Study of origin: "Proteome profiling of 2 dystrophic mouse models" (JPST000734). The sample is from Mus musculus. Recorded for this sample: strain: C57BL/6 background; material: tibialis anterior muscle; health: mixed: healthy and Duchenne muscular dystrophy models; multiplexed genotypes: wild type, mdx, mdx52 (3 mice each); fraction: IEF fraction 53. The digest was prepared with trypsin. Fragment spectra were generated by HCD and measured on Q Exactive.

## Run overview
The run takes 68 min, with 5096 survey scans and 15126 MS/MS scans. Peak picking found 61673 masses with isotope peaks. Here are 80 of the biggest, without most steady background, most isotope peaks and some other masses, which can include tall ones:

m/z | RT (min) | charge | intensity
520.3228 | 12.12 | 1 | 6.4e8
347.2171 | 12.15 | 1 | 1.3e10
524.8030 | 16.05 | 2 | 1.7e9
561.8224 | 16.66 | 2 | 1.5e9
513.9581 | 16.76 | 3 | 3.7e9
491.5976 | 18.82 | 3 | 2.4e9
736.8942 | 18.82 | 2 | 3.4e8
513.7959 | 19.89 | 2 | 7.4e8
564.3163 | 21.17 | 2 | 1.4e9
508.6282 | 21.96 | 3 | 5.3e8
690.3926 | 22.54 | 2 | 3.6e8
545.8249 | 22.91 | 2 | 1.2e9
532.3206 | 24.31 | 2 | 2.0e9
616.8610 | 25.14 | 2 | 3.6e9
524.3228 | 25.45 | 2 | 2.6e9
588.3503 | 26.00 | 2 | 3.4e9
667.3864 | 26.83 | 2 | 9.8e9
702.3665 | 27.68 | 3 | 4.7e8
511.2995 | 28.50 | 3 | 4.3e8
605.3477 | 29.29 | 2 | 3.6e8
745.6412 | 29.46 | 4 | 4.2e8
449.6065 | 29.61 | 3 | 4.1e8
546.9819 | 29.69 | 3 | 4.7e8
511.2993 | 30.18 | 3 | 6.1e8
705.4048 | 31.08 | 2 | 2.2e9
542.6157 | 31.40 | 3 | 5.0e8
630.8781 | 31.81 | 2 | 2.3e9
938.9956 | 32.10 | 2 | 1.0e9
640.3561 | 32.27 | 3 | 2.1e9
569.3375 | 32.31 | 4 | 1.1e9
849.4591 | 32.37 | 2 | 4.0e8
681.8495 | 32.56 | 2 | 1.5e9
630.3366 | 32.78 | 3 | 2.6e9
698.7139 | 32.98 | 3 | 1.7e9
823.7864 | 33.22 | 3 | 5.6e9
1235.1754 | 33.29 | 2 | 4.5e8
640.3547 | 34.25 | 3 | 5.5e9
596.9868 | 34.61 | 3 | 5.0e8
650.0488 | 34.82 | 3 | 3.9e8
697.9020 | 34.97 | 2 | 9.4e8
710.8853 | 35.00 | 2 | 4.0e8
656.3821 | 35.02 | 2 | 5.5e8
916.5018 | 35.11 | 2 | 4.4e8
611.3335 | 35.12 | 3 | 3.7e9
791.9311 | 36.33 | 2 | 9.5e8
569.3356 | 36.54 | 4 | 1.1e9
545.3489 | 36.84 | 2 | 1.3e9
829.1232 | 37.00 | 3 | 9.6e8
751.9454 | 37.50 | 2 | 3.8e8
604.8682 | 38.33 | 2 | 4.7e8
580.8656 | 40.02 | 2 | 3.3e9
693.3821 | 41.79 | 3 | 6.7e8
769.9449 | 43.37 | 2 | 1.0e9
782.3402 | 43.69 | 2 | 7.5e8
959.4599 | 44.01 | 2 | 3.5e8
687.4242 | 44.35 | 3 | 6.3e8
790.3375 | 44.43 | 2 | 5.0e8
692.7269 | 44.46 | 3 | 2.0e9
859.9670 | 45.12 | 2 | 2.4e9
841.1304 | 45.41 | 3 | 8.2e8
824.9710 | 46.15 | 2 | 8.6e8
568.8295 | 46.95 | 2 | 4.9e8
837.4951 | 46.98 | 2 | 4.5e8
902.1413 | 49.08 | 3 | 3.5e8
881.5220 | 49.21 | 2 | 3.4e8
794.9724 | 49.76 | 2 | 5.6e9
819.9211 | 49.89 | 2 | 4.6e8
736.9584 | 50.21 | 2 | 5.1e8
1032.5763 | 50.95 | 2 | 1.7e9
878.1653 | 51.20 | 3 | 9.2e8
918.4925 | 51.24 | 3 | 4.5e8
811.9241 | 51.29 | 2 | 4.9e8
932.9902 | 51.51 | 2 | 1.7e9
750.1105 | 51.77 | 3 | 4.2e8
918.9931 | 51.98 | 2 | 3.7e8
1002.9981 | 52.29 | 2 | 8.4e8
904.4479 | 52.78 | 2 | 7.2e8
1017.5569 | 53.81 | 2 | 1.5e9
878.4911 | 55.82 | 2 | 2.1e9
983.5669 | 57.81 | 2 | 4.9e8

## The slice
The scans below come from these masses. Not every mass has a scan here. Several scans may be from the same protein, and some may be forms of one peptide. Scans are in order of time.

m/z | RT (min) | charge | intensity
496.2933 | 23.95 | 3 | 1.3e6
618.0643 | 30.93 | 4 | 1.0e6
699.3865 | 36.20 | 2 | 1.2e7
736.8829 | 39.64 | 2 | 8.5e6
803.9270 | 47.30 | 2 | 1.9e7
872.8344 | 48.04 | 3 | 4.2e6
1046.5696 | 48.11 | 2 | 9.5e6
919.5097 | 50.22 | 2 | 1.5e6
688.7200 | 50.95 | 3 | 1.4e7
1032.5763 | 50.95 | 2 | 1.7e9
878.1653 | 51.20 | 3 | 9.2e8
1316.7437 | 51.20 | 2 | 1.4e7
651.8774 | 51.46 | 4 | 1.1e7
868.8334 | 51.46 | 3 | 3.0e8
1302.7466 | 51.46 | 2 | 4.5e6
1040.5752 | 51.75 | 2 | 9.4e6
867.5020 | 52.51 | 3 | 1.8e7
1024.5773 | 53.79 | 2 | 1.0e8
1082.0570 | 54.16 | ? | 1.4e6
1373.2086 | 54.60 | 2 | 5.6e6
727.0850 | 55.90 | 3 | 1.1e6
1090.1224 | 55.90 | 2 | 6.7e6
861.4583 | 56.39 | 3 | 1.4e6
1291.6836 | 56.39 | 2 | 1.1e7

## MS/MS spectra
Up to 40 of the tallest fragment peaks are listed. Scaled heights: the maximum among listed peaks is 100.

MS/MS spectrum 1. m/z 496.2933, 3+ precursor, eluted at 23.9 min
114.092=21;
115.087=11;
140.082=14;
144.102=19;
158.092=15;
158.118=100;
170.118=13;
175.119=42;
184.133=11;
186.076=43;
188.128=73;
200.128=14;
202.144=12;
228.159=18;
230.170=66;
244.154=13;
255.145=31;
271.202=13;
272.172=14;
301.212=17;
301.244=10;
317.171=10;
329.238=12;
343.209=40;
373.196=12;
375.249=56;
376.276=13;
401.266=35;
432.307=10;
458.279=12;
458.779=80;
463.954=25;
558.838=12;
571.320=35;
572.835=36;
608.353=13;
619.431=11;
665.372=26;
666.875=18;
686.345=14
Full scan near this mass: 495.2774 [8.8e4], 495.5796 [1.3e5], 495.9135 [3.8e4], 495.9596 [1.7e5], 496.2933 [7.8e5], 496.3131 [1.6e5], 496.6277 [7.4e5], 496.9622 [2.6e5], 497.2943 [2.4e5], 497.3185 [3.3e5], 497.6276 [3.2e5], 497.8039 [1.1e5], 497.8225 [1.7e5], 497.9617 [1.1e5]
Assignment: (tmt)-VK(tmt)DDVEAPR [0.99]
From: Titin (Ttn, A2ASS6)
Annotated peaks:
114.092=21 [?];
115.087=11 [?];
140.082=14 [?];
144.102=19 [?];
158.092=15 [y1-NH3];
158.118=100 [?];
170.118=13 [?];
175.119=42 [y1];
184.133=11 [?];
186.076=43 [?];
188.128=73 [?];
200.128=14 [?];
202.144=12 [?];
228.159=18 [?];
230.170=66 [tag ion];
244.154=13 [?];
255.145=31 [y2-NH3];
271.202=13 [?];
272.172=14 [y2];
301.212=17 [?];
301.244=10 [a1];
317.171=10 [?];
329.238=12 [b1];
343.209=40 [y3];
373.196=12 [?];
375.249=56 [?];
376.276=13 [?];
401.266=35 [b3++];
432.307=10 [?];
458.279=12 [?];
458.779=80 [b4++];
463.954=25 [?];
558.838=12 [?];
571.320=35 [y5];
572.835=36 [b6++];
608.353=13 [b7++];
619.431=11 [?];
665.372=26 [?];
666.875=18 [?];
686.345=14 [y6]

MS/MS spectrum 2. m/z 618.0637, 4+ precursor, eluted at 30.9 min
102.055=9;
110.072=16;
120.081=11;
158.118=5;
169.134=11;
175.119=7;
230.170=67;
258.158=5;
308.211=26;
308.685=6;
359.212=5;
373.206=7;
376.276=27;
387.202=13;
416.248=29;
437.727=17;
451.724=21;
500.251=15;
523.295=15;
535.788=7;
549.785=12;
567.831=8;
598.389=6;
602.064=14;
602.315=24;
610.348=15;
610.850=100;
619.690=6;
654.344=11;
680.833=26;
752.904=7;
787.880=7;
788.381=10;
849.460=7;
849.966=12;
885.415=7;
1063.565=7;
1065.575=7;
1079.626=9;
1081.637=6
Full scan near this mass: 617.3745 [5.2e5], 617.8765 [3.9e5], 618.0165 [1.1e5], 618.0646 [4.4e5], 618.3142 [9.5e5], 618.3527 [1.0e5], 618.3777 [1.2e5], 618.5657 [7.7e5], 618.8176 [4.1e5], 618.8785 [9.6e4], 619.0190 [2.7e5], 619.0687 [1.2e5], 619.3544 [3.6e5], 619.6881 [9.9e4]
Assignment: (tmt)-EREEEPVFDVDSEM(ox)RK(tmt) [0.99]
From: Titin (Ttn, A2ASS6)
Annotated peaks:
102.055=9 [imm(E)];
110.072=16 [?];
120.081=11 [imm(F)];
158.118=5 [?];
169.134=11 [?];
175.119=7 [?];
230.170=67 [tag ion];
258.158=5 [b2++];
308.211=26 [?];
308.685=6 [?];
359.212=5 [b1];
373.206=7 [?];
376.276=27 [y1];
387.202=13 [b4++];
416.248=29 [?];
437.727=17 [?];
451.724=21 [b5++];
500.251=15 [b6++];
523.295=15 [?];
535.788=7 [?];
549.785=12 [b7++];
567.831=8 [?];
598.389=6 [?];
602.064=14 [precursor-CH4SO++++];
602.315=24 [precursor-CH4SO++++ iso1];
610.348=15 [?];
610.850=100 [?];
619.690=6 [?];
654.344=11 [?];
680.833=26 [b9++];
752.904=7 [?];
787.880=7 [b11++];
788.381=10 [b11++ iso1];
849.460=7 [?];
849.966=12 [?];
885.415=7 [b5-NH3];
1063.565=7 [?];
1065.575=7 [?];
1079.626=9 [?];
1081.637=6 [?]

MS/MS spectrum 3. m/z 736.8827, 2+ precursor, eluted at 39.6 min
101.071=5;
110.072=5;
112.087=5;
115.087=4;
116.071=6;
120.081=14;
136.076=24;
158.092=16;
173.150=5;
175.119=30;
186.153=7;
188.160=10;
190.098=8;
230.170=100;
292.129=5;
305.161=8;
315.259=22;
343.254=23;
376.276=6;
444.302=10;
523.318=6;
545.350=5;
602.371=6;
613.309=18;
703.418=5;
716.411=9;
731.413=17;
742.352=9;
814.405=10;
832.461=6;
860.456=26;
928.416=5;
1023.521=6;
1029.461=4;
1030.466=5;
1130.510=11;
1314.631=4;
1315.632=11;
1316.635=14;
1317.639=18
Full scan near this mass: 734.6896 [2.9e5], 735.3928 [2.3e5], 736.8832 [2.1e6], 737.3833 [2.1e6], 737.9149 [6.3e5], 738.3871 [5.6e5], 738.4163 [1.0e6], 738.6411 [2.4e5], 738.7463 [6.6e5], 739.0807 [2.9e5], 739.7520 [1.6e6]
Assignment: (tmt)-LTTGEEYQFR [0.99]
From: Titin (Ttn, A2ASS6)
Annotated peaks:
101.071=5 [imm(Q)];
110.072=5 [?];
112.087=5 [imm(R-NH3)];
115.087=4 [?];
116.071=6 [?];
120.081=14 [imm(F)];
136.076=24 [imm(Y)];
158.092=16 [y1-NH3];
173.150=5 [?];
175.119=30 [y1];
186.153=7 [?];
188.160=10 [?];
190.098=8 [?];
230.170=100 [tag ion];
292.129=5 [YQ internal];
305.161=8 [y2-NH3];
315.259=22 [a1];
343.254=23 [b1];
376.276=6 [?];
444.302=10 [b2];
523.318=6 [?];
545.350=5 [b3];
602.371=6 [b4];
613.309=18 [y4];
703.418=5 [a5];
716.411=9 [?];
731.413=17 [b5];
742.352=9 [y5];
814.405=10 [?];
832.461=6 [a6];
860.456=26 [b6];
928.416=5 [y7];
1023.521=6 [b7];
1029.461=4 [y8];
1030.466=5 [y8 iso1];
1130.510=11 [y9];
1314.631=4 [?];
1315.632=11 [?];
1316.635=14 [?];
1317.639=18 [?]

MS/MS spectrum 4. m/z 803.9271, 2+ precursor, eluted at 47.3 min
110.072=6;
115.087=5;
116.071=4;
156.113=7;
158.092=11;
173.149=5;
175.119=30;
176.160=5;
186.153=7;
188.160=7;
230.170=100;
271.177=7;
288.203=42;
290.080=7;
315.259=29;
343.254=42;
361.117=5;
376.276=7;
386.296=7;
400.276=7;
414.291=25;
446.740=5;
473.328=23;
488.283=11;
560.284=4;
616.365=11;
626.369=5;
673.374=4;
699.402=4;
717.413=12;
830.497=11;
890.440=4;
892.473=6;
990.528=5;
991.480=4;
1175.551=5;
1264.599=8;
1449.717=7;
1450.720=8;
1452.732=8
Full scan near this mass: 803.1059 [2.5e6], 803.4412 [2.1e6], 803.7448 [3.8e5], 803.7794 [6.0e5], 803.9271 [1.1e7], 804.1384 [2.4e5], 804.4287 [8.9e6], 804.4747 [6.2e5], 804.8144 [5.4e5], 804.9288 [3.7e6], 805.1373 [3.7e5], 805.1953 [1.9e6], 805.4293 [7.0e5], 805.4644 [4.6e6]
Assignment: (tmt)-LAW(ox)TIC(cam)EAELR [0.90]
From: Titin (Ttn, A2ASS6)
Annotated peaks:
110.072=6 [?];
115.087=5 [?];
116.071=4 [?];
156.113=7 [?];
158.092=11 [y1-NH3];
173.149=5 [?];
175.119=30 [y1];
176.160=5 [?];
186.153=7 [?];
188.160=7 [?];
230.170=100 [tag ion];
271.177=7 [y2-NH3];
288.203=42 [y2];
290.080=7 [C(cam)E internal];
315.259=29 [a1];
343.254=42 [b1];
361.117=5 [C(cam)EA internal];
376.276=7 [?];
386.296=7 [a2];
400.276=7 [?];
414.291=25 [b2];
446.740=5 [?];
473.328=23 [?];
488.283=11 [y4];
560.284=4 [?];
616.365=11 [b3];
626.369=5 [?];
673.374=4 [?];
699.402=4 [b4-H2O];
717.413=12 [b4];
830.497=11 [b5];
890.440=4 [y7];
892.473=6 [?];
990.528=5 [b6];
991.480=4 [y8];
1175.551=5 [y9-H2O];
1264.599=8 [y10];
1449.717=7 [?];
1450.720=8 [?];
1452.732=8 [?]

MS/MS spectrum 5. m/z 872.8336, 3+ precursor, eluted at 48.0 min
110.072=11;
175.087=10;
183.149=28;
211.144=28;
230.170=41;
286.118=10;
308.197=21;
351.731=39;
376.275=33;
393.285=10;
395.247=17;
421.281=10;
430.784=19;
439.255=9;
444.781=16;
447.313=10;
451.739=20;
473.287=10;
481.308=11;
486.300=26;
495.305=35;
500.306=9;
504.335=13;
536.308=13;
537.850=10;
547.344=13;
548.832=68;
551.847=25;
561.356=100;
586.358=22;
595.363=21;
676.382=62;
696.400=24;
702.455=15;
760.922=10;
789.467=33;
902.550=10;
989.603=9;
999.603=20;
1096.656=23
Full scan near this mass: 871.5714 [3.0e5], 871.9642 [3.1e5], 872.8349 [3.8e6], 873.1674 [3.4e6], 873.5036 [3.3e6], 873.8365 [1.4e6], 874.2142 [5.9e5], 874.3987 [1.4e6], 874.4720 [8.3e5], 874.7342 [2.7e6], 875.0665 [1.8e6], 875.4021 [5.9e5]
Assignment: (tmt)-K(tmt)DSVTLSW(ox)EPPLIDGGAK(tmt) [0.90]
From: Titin (Ttn, A2ASS6)
Annotated peaks:
110.072=11 [?];
175.087=10 [?];
183.149=28 [PL-CO internal];
211.144=28 [PL internal];
230.170=41 [tag ion];
286.118=10 [?];
308.197=21 [PPL internal];
351.731=39 [b2++];
376.275=33 [y1];
393.285=10 [?];
395.247=17 [b3++];
421.281=10 [PPLI internal];
430.784=19 [?];
439.255=9 [PLID internal];
444.781=16 [b4++];
447.313=10 [y2];
451.739=20 [?];
473.287=10 [?];
481.308=11 [?];
486.300=26 [b5-H2O++];
495.305=35 [b5++];
500.306=9 [y8++];
504.335=13 [y3];
536.308=13 [PPLID internal];
537.850=10 [?];
547.344=13 [?];
548.832=68 [y9++];
551.847=25 [b6++];
561.356=100 [y4];
586.358=22 [b7-H2O++];
595.363=21 [b7++];
676.382=62 [y5];
696.400=24 [b8++];
702.455=15 [b2];
760.922=10 [b9++];
789.467=33 [y6];
902.550=10 [y7];
989.603=9 [b5];
999.603=20 [y8];
1096.656=23 [y9]

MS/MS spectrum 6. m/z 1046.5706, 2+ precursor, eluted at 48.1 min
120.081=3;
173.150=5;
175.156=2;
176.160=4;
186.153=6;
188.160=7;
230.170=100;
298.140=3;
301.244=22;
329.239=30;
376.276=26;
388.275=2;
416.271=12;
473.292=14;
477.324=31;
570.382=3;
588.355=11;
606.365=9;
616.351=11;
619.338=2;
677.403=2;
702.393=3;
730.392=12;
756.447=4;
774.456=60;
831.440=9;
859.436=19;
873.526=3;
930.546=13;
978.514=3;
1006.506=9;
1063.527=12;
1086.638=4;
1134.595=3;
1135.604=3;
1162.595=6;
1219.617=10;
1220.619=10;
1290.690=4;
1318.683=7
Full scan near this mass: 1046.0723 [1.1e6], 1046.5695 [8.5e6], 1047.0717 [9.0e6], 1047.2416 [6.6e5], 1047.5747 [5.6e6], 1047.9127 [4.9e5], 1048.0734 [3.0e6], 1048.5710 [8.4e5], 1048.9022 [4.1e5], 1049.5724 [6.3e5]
Assignment: (tmt)-VSGE(me)NEFGVGVPAETK(tmt) [0.90]
From: Titin (Ttn, A2ASS6)
Annotated peaks:
120.081=3 [imm(F)];
173.150=5 [?];
175.156=2 [?];
176.160=4 [?];
186.153=6 [?];
188.160=7 [?];
230.170=100 [tag ion];
298.140=3 [PAE internal];
301.244=22 [a1];
329.239=30 [b1];
376.276=26 [y1];
388.275=2 [a2];
416.271=12 [b2];
473.292=14 [b3];
477.324=31 [y2];
570.382=3 [?];
588.355=11 [y3-H2O];
606.365=9 [y3];
616.351=11 [b4];
619.338=2 [?];
677.403=2 [y4];
702.393=3 [?];
730.392=12 [b5];
756.447=4 [y5-H2O];
774.456=60 [y5];
831.440=9 [a6];
859.436=19 [b6];
873.526=3 [y6];
930.546=13 [y7];
978.514=3 [a7];
1006.506=9 [b7];
1063.527=12 [b8];
1086.638=4 [y9];
1134.595=3 [a9];
1135.604=3 [a9 iso1];
1162.595=6 [b9];
1219.617=10 [b10];
1220.619=10 [b10 iso1];
1290.690=4 [a11];
1318.683=7 [b11]

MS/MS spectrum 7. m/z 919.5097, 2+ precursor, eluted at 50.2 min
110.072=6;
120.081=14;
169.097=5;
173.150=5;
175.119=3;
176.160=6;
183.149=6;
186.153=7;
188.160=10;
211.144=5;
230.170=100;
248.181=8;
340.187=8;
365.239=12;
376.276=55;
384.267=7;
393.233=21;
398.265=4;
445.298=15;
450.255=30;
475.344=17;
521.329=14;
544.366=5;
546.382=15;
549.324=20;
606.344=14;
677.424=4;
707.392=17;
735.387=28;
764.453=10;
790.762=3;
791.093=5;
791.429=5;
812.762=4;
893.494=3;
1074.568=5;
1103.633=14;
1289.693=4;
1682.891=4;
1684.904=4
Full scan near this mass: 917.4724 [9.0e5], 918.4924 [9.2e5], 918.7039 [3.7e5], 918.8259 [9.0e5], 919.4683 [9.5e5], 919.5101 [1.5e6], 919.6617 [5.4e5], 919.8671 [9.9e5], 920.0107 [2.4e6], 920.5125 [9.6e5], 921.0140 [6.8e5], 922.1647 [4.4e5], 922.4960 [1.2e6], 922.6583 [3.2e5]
Assignment: (tmt)-YGVGEPLESMAVK(tmt) [0.99]
From: Titin (Ttn, A2ASS6)
Annotated peaks:
110.072=6 [?];
120.081=14 [?];
169.097=5 [?];
173.150=5 [?];
175.119=3 [?];
176.160=6 [?];
183.149=6 [PL-CO internal];
186.153=7 [?];
188.160=10 [?];
211.144=5 [PL internal];
230.170=100 [tag ion];
248.181=8 [?];
340.187=8 [EPL internal];
365.239=12 [a1];
376.276=55 [y1];
384.267=7 [?];
393.233=21 [b1];
398.265=4 [?];
445.298=15 [?];
450.255=30 [b2];
475.344=17 [y2];
521.329=14 [a3];
544.366=5 [?];
546.382=15 [y3];
549.324=20 [b3];
606.344=14 [b4];
677.424=4 [y4];
707.392=17 [a5];
735.387=28 [b5];
764.453=10 [y5];
790.762=3 [?];
791.093=5 [?];
791.429=5 [?];
812.762=4 [?];
893.494=3 [y6];
1074.568=5 [b8];
1103.633=14 [y8];
1289.693=4 [y10];
1682.891=4 [?];
1684.904=4 [?]

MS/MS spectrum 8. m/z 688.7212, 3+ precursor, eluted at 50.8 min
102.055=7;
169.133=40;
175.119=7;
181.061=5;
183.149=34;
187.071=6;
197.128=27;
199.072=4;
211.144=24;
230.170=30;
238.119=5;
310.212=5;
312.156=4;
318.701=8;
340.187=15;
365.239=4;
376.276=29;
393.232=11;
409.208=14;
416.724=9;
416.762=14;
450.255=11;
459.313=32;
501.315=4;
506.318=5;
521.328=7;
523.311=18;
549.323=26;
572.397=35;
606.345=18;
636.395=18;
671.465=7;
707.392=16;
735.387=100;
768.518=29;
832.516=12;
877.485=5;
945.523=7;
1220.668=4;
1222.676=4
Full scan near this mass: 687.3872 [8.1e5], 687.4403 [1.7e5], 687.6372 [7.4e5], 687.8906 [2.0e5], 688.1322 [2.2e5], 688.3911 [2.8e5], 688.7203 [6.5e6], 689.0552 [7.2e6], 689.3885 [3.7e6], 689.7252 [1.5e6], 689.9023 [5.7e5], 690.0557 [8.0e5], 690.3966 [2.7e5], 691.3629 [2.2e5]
Assignment: (tmt)-YGVGEPLESAPVLM(ox)K(tmt) [0.99]
From: Titin (Ttn, A2ASS6)
Annotated peaks:
102.055=7 [imm(E)];
169.133=40 [PV-CO internal];
175.119=7 [?];
181.061=5 [?];
183.149=34 [PL-CO internal];
187.071=6 [GE internal];
197.128=27 [PV internal];
199.072=4 [?];
211.144=24 [PL internal];
230.170=30 [tag ion];
238.119=5 [?];
310.212=5 [PVL internal];
312.156=4 [?];
318.701=8 [y3++];
340.187=15 [EPL internal];
365.239=4 [a1];
376.276=29 [y1];
393.232=11 [b1];
409.208=14 [?];
416.724=9 [?];
416.762=14 [y5++];
450.255=11 [b2];
459.313=32 [y2-CH4SO];
501.315=4 [?];
506.318=5 [?];
521.328=7 [a3];
523.311=18 [y2];
549.323=26 [b3];
572.397=35 [y3-CH4SO];
606.345=18 [b4];
636.395=18 [y3];
671.465=7 [y4-CH4SO];
707.392=16 [a5];
735.387=100 [b5];
768.518=29 [y5-CH4SO];
832.516=12 [y5];
877.485=5 [?];
945.523=7 [b7];
1220.668=4 [?];
1222.676=4 [?]

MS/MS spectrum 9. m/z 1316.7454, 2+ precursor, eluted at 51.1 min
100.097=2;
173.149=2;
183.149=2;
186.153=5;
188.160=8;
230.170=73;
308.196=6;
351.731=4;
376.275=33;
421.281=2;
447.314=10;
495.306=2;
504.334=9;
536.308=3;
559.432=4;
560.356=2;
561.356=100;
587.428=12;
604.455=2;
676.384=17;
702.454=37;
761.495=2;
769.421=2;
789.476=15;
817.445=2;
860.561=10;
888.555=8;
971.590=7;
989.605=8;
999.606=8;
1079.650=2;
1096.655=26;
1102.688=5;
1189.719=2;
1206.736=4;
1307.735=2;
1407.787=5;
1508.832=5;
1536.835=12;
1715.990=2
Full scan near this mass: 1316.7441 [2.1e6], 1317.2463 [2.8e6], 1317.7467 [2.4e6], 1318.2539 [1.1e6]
Compared with scan 5, the neutral mass is about 16.00 Da heavier. Shared peaks include that scan's b5, y1, y2, y3, y4, y5, y8 and y9.
Assignment: (tmt)-K(tmt)DSVTLSW(diox)EPPLIDGGAK(tmt) [0.90]
From: Titin (Ttn, A2ASS6)
Annotated peaks:
100.097=2 [?];
173.149=2 [?];
183.149=2 [?];
186.153=5 [?];
188.160=8 [?];
230.170=73 [tag ion];
308.196=6 [PPL internal];
351.731=4 [?];
376.275=33 [y1];
421.281=2 [PPLI internal];
447.314=10 [y2];
495.306=2 [?];
504.334=9 [y3];
536.308=3 [PPLID internal];
559.432=4 [a1];
560.356=2 [?];
561.356=100 [y4];
587.428=12 [b1];
604.455=2 [?];
676.384=17 [y5];
702.454=37 [b2];
761.495=2 [a3];
769.421=2 [?];
789.476=15 [?];
817.445=2 [b10++];
860.561=10 [a4];
888.555=8 [b4];
971.590=7 [b5-H2O];
989.605=8 [b5];
999.606=8 [y8];
1079.650=2 [?];
1096.655=26 [y9];
1102.688=5 [b6];
1189.719=2 [b7];
1206.736=4 [?];
1307.735=2 [precursor-H2O++];
1407.787=5 [b8];
1508.832=5 [a9];
1536.835=12 [b9];
1715.990=2 [?]

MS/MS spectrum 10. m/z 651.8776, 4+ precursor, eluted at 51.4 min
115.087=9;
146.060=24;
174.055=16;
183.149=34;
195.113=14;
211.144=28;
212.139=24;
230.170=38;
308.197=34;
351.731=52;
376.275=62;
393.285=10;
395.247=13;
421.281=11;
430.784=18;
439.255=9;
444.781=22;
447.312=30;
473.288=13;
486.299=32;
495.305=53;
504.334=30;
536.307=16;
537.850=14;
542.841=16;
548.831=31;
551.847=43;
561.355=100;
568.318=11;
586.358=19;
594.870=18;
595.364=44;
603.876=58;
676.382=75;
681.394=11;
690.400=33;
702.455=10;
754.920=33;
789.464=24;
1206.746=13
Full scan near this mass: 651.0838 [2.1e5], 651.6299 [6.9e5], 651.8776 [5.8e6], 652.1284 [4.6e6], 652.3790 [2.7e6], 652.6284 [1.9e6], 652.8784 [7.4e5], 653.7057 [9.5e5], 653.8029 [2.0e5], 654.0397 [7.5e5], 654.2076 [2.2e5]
Relative to scan 5, the neutral mass is about 12.00 Da lighter. The peaks in common include that scan's b7++, y1, y2, y3, y4, y5, y6 and y9++. Shifted by that mass, divided by the ion's charge: that scan's b8++ to 690.400, b9++ to 754.920.
Assignment: (tmt)-K(tmt)DSVTLSW(kyn)EPPLIDGGAK(tmt) [0.90]
From: Titin (Ttn, A2ASS6)
Annotated peaks:
115.087=9 [?];
146.060=24 [?];
174.055=16 [?];
183.149=34 [PL-CO internal];
195.113=14 [PP internal];
211.144=28 [PL internal];
212.139=24 [?];
230.170=38 [tag ion];
308.197=34 [PPL internal];
351.731=52 [b2++];
376.275=62 [y1];
393.285=10 [?];
395.247=13 [b3++];
421.281=11 [PPLI internal];
430.784=18 [?];
439.255=9 [PLID internal];
444.781=22 [b4++];
447.312=30 [y2];
473.288=13 [?];
486.299=32 [b5-H2O++];
495.305=53 [b5++];
504.334=30 [y3];
536.307=16 [PPLID internal];
537.850=14 [?];
542.841=16 [b6-H2O++];
548.831=31 [y9++];
551.847=43 [b6++];
561.355=100 [y4];
568.318=11 [?];
586.358=19 [b7-H2O++];
594.870=18 [?];
595.364=44 [b7++];
603.876=58 [?];
676.382=75 [y5];
681.394=11 [b8-H2O++];
690.400=33 [b8++];
702.455=10 [b2];
754.920=33 [b9++];
789.464=24 [y6];
1206.746=13 [?]

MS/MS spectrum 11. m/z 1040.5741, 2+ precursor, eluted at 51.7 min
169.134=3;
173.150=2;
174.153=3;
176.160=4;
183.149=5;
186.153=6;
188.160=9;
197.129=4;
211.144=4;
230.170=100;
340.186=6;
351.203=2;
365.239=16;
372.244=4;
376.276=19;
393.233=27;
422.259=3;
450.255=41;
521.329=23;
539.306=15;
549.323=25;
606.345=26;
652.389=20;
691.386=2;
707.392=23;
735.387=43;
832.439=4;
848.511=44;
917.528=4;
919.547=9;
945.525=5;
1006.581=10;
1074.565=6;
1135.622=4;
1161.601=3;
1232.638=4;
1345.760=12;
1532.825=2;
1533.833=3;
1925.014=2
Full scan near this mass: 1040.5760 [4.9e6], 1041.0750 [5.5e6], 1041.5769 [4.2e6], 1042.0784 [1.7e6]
Against scan 8, this peptide measures about 15.99 Da heavier. Recurring here: that scan's b1, b2, b3, b4, b5, b7 and y1. Shifted by that mass: that scan's y2 to 539.306, y3 to 652.389, y5 to 848.511.
Assignment: (tmt)-YGVGEPLESAPVLM(diox)K(tmt) [0.90]
From: Titin (Ttn, A2ASS6)
Annotated peaks:
169.134=3 [PV-CO internal];
173.150=2 [?];
174.153=3 [?];
176.160=4 [?];
183.149=5 [PL-CO internal];
186.153=6 [?];
188.160=9 [?];
197.129=4 [PV internal];
211.144=4 [PL internal];
230.170=100 [tag ion];
340.186=6 [EPL internal];
351.203=2 [?];
365.239=16 [a1];
372.244=4 [?];
376.276=19 [y1];
393.233=27 [b1];
422.259=3 [a2];
450.255=41 [b2];
521.329=23 [a3];
539.306=15 [y2];
549.323=25 [b3];
606.345=26 [b4];
652.389=20 [y3];
691.386=2 [?];
707.392=23 [a5];
735.387=43 [b5];
832.439=4 [b6];
848.511=44 [y5];
917.528=4 [a7];
919.547=9 [y6];
945.525=5 [b7];
1006.581=10 [y7];
1074.565=6 [b8];
1135.622=4 [y8];
1161.601=3 [b9];
1232.638=4 [b10];
1345.760=12 [y10];
1532.825=2 [?];
1533.833=3 [?];
1925.014=2 [?]

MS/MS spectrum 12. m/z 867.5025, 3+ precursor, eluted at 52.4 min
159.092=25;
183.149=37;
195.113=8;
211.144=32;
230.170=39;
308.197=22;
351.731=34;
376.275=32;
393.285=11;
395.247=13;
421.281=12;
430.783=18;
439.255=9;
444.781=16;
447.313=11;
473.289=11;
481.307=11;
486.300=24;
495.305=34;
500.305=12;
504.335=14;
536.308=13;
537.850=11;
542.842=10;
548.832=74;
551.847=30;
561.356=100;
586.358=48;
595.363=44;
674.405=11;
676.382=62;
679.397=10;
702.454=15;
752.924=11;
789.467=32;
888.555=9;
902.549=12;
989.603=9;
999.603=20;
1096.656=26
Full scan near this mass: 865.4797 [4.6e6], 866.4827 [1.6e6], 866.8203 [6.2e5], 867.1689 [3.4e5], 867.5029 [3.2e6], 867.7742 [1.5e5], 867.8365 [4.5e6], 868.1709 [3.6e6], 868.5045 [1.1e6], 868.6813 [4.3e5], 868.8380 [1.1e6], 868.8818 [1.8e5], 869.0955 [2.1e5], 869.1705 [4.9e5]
Against scan 10, the neutral mass is about 4.00 Da lighter. Recurring here: that scan's b7++, y1, y2, y3, y4, y5, y6 and y9++. Shifted by that mass, divided by the ion's charge: scan 10's b9++ to 752.924.
Assignment: (tmt)-K(tmt)DSVTLSWEPPLIDGGAK(tmt) [0.99]
From: Titin (Ttn, A2ASS6)
Annotated peaks:
159.092=25 [imm(W)];
183.149=37 [PL-CO internal];
195.113=8 [PP internal];
211.144=32 [PL internal];
230.170=39 [tag ion];
308.197=22 [PPL internal];
351.731=34 [b2++];
376.275=32 [y1];
393.285=11 [?];
395.247=13 [b3++];
421.281=12 [PPLI internal];
430.783=18 [?];
439.255=9 [PLID internal];
444.781=16 [b4++];
447.313=11 [y2];
473.289=11 [?];
481.307=11 [?];
486.300=24 [b5-H2O++];
495.305=34 [b5++];
500.305=12 [y8++];
504.335=14 [y3];
536.308=13 [PPLID internal];
537.850=11 [?];
542.842=10 [b6-H2O++];
548.832=74 [y9++];
551.847=30 [b6++];
561.356=100 [y4];
586.358=48 [b7-H2O++];
595.363=44 [b7++];
674.405=11 [?];
676.382=62 [y5];
679.397=10 [b8-H2O++];
702.454=15 [b2];
752.924=11 [b9++];
789.467=32 [y6];
888.555=9 [b4];
902.549=12 [y7];
989.603=9 [b5];
999.603=20 [y8];
1096.656=26 [y9]

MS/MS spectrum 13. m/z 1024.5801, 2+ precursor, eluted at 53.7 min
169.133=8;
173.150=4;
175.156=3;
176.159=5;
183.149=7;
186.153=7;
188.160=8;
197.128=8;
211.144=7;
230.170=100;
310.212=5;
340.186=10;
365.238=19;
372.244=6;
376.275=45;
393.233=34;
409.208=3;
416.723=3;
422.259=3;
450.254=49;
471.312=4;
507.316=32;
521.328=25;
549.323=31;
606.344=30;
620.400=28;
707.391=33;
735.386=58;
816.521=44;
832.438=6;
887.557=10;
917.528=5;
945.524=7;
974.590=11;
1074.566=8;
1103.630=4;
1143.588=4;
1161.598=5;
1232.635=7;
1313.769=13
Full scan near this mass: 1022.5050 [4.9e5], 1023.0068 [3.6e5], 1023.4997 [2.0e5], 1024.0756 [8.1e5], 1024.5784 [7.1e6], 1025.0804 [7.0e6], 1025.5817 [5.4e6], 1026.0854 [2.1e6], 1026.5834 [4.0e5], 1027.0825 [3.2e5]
Against scan 8, the neutral mass is about 16.00 Da lighter. Shared peaks include that scan's b1, b2, b3, b4, b5, b7 and y1. Shifted by that mass: that scan's y2 to 507.316, y3 to 620.400, y5 to 816.521.
Assignment: (tmt)-YGVGEPLESAPVLMK(tmt) [0.99]
From: Titin (Ttn, A2ASS6)
Annotated peaks:
169.133=8 [PV-CO internal];
173.150=4 [?];
175.156=3 [?];
176.159=5 [?];
183.149=7 [PL-CO internal];
186.153=7 [?];
188.160=8 [?];
197.128=8 [PV internal];
211.144=7 [PL internal];
230.170=100 [tag ion];
310.212=5 [PVL internal];
340.186=10 [EPL internal];
365.238=19 [a1];
372.244=6 [?];
376.275=45 [y1];
393.233=34 [b1];
409.208=3 [?];
416.723=3 [?];
422.259=3 [a2];
450.254=49 [b2];
471.312=4 [?];
507.316=32 [y2];
521.328=25 [a3];
549.323=31 [b3];
606.344=30 [b4];
620.400=28 [y3];
707.391=33 [a5];
735.386=58 [b5];
816.521=44 [y5];
832.438=6 [b6];
887.557=10 [y6];
917.528=5 [a7];
945.524=7 [b7];
974.590=11 [y7];
1074.566=8 [b8];
1103.630=4 [y8];
1143.588=4 [b9-H2O];
1161.598=5 [b9];
1232.635=7 [b10];
1313.769=13 [y10]

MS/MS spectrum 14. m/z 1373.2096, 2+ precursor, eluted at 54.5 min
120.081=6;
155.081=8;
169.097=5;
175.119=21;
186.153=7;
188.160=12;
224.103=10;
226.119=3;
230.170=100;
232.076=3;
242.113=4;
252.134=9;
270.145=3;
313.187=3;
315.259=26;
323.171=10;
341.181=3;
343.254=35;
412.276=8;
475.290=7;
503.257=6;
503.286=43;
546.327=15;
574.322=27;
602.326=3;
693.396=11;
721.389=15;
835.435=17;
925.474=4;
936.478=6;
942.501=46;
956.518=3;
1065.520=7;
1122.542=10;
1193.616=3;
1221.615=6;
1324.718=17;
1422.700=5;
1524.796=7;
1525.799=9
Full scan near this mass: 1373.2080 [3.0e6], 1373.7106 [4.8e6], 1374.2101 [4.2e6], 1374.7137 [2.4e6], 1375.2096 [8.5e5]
Assignment: (tmt)-IC(cam)AFNTEGVGE(me)PATIPGSVVAQER [0.90]
From: Titin (Ttn, A2ASS6)
Annotated peaks:
120.081=6 [imm(F)];
155.081=8 [PG internal];
169.097=5 [PA internal];
175.119=21 [y1];
186.153=7 [?];
188.160=12 [?];
224.103=10 [PGS-H2O internal];
226.119=3 [?];
230.170=100 [tag ion];
232.076=3 [C(cam)A internal];
242.113=4 [PGS internal];
252.134=9 [PAT-H2O internal];
270.145=3 [PAT internal];
313.187=3 [?];
315.259=26 [a1];
323.171=10 [?];
341.181=3 [PGSV internal];
343.254=35 [b1];
412.276=8 [?];
475.290=7 [a2];
503.257=6 [y4];
503.286=43 [b2];
546.327=15 [a3];
574.322=27 [b3];
602.326=3 [y5];
693.396=11 [a4];
721.389=15 [b4];
835.435=17 [b5];
925.474=4 [y9-NH3];
936.478=6 [b6];
942.501=46 [y9];
956.518=3 [?];
1065.520=7 [b7];
1122.542=10 [b8];
1193.616=3 [a9];
1221.615=6 [b9];
1324.718=17 [y13];
1422.700=5 [?];
1524.796=7 [y15];
1525.799=9 [y15 iso1]

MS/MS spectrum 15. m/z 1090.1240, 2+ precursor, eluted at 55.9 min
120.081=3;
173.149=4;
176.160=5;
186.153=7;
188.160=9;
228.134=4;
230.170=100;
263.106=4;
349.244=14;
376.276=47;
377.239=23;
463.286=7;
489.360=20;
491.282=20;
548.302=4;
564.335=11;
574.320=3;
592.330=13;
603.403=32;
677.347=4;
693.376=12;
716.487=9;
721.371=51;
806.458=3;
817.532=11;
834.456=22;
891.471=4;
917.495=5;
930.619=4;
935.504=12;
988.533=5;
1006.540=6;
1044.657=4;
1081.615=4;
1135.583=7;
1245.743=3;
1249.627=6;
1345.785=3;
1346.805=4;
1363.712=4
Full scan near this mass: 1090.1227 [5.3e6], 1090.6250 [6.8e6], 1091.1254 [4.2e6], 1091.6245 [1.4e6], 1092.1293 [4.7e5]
Assignment: (tmt)-FNTEITAENLTINLK(tmt) [0.99]
From: Titin (Ttn, A2ASS6)
Annotated peaks:
120.081=3 [imm(F)];
173.149=4 [?];
176.160=5 [?];
186.153=7 [?];
188.160=9 [?];
228.134=4 [NL internal];
230.170=100 [tag ion];
263.106=4 [?];
349.244=14 [a1];
376.276=47 [y1];
377.239=23 [b1];
463.286=7 [a2];
489.360=20 [y2];
491.282=20 [b2];
548.302=4 [?];
564.335=11 [a3];
574.320=3 [b3-H2O];
592.330=13 [b3];
603.403=32 [y3];
677.347=4 [?];
693.376=12 [a4];
716.487=9 [y4];
721.371=51 [b4];
806.458=3 [a5];
817.532=11 [y5];
834.456=22 [b5];
891.471=4 [?];
917.495=5 [b6-H2O];
930.619=4 [y6];
935.504=12 [b6];
988.533=5 [b7-H2O];
1006.540=6 [b7];
1044.657=4 [y7];
1081.615=4 [precursor-NH3++];
1135.583=7 [b8];
1245.743=3 [?];
1249.627=6 [b9];
1345.785=3 [y10];
1346.805=4 [?];
1363.712=4 [?]

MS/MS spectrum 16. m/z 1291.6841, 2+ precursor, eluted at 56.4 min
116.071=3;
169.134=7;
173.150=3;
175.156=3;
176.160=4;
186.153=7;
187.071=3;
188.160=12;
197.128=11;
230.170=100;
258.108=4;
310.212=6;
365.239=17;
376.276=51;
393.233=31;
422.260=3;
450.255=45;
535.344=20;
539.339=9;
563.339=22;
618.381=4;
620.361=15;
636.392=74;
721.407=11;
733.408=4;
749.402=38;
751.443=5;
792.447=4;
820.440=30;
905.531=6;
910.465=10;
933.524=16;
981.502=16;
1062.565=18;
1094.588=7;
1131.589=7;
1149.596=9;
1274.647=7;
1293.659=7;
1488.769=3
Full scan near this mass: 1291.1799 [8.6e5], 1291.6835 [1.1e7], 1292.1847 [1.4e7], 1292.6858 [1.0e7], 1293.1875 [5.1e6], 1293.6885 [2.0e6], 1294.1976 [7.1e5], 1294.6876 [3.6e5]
Assignment: (tmt)-YGIGEALESE(me)PVIAC(cam)NPYK(tmt) [0.90]
From: Titin (Ttn, A2ASS6)
Annotated peaks:
116.071=3 [?];
169.134=7 [PV-CO internal];
173.150=3 [?];
175.156=3 [?];
176.160=4 [?];
186.153=7 [?];
187.071=3 [GE internal];
188.160=12 [?];
197.128=11 [PV internal];
230.170=100 [tag ion];
258.108=4 [GEA internal];
310.212=6 [PVI internal];
365.239=17 [a1];
376.276=51 [y1];
393.233=31 [b1];
422.260=3 [a2];
450.255=45 [b2];
535.344=20 [a3];
539.339=9 [y2];
563.339=22 [b3];
618.381=4 [y3-H2O];
620.361=15 [b4];
636.392=74 [y3];
721.407=11 [a5];
733.408=4 [y4-NH3];
749.402=38 [b5];
751.443=5 [?];
792.447=4 [a6];
820.440=30 [b6];
905.531=6 [a7];
910.465=10 [y5];
933.524=16 [b7];
981.502=16 [y6];
1062.565=18 [b8];
1094.588=7 [y7];
1131.589=7 [b9-H2O];
1149.596=9 [b9];
1274.647=7 [b10-H2O];
1293.659=7 [?];
1488.769=3 [b12]

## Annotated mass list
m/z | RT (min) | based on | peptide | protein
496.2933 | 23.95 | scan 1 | (tmt)-VK(tmt)DDVEAPR | Ttn
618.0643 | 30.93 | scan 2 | (tmt)-EREEEPVFDVDSEM(ox)RK(tmt) | Ttn
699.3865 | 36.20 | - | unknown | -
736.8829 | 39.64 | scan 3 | (tmt)-LTTGEEYQFR | Ttn
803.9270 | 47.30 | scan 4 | (tmt)-LAW(ox)TIC(cam)EAELR | Ttn
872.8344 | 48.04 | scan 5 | (tmt)-K(tmt)DSVTLSW(ox)EPPLIDGGAK(tmt) | Ttn
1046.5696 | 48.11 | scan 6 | (tmt)-VSGE(me)NEFGVGVPAETK(tmt) | Ttn
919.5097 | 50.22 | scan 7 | (tmt)-YGVGEPLESMAVK(tmt) | Ttn
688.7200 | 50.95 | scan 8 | (tmt)-YGVGEPLESAPVLM(ox)K(tmt) | Ttn
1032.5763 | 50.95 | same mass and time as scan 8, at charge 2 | (tmt)-YGVGEPLESAPVLM(ox)K(tmt) | Ttn
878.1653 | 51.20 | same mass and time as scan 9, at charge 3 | (tmt)-K(tmt)DSVTLSW(diox)EPPLIDGGAK(tmt) | Ttn
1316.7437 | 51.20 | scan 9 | (tmt)-K(tmt)DSVTLSW(diox)EPPLIDGGAK(tmt) | Ttn
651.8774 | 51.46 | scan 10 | (tmt)-K(tmt)DSVTLSW(kyn)EPPLIDGGAK(tmt) | Ttn
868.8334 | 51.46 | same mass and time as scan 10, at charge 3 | (tmt)-K(tmt)DSVTLSW(kyn)EPPLIDGGAK(tmt) | Ttn
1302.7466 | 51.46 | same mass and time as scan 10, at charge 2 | (tmt)-K(tmt)DSVTLSW(kyn)EPPLIDGGAK(tmt) | Ttn
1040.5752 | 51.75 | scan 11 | (tmt)-YGVGEPLESAPVLM(diox)K(tmt) | Ttn
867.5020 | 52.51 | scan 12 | (tmt)-K(tmt)DSVTLSWEPPLIDGGAK(tmt) | Ttn
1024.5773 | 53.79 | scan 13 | (tmt)-YGVGEPLESAPVLMK(tmt) | Ttn
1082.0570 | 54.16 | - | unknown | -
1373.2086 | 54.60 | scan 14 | (tmt)-IC(cam)AFNTEGVGE(me)PATIPGSVVAQER | Ttn
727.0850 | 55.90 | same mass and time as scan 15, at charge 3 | (tmt)-FNTEITAENLTINLK(tmt) | Ttn
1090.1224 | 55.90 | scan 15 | (tmt)-FNTEITAENLTINLK(tmt) | Ttn
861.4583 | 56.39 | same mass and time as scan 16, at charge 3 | (tmt)-YGIGEALESE(me)PVIAC(cam)NPYK(tmt) | Ttn
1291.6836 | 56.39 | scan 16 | (tmt)-YGIGEALESE(me)PVIAC(cam)NPYK(tmt) | Ttn

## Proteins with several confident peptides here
- Scans 1, 2, 3, 4, 5, 6, 7, 8, 9, 10, 11, 12, 13, 14, 15 and 16: 11 peptides of Titin (Ttn, A2ASS6). These scans cover residues 25588-25602, 26671-26689, 26867-26890, 27001-27018, 27569-27577, 27717-27727, 27752-27764, 27968-27983, 28140-28155, 28312-28326 and 28423-28432 of its 35213 residues.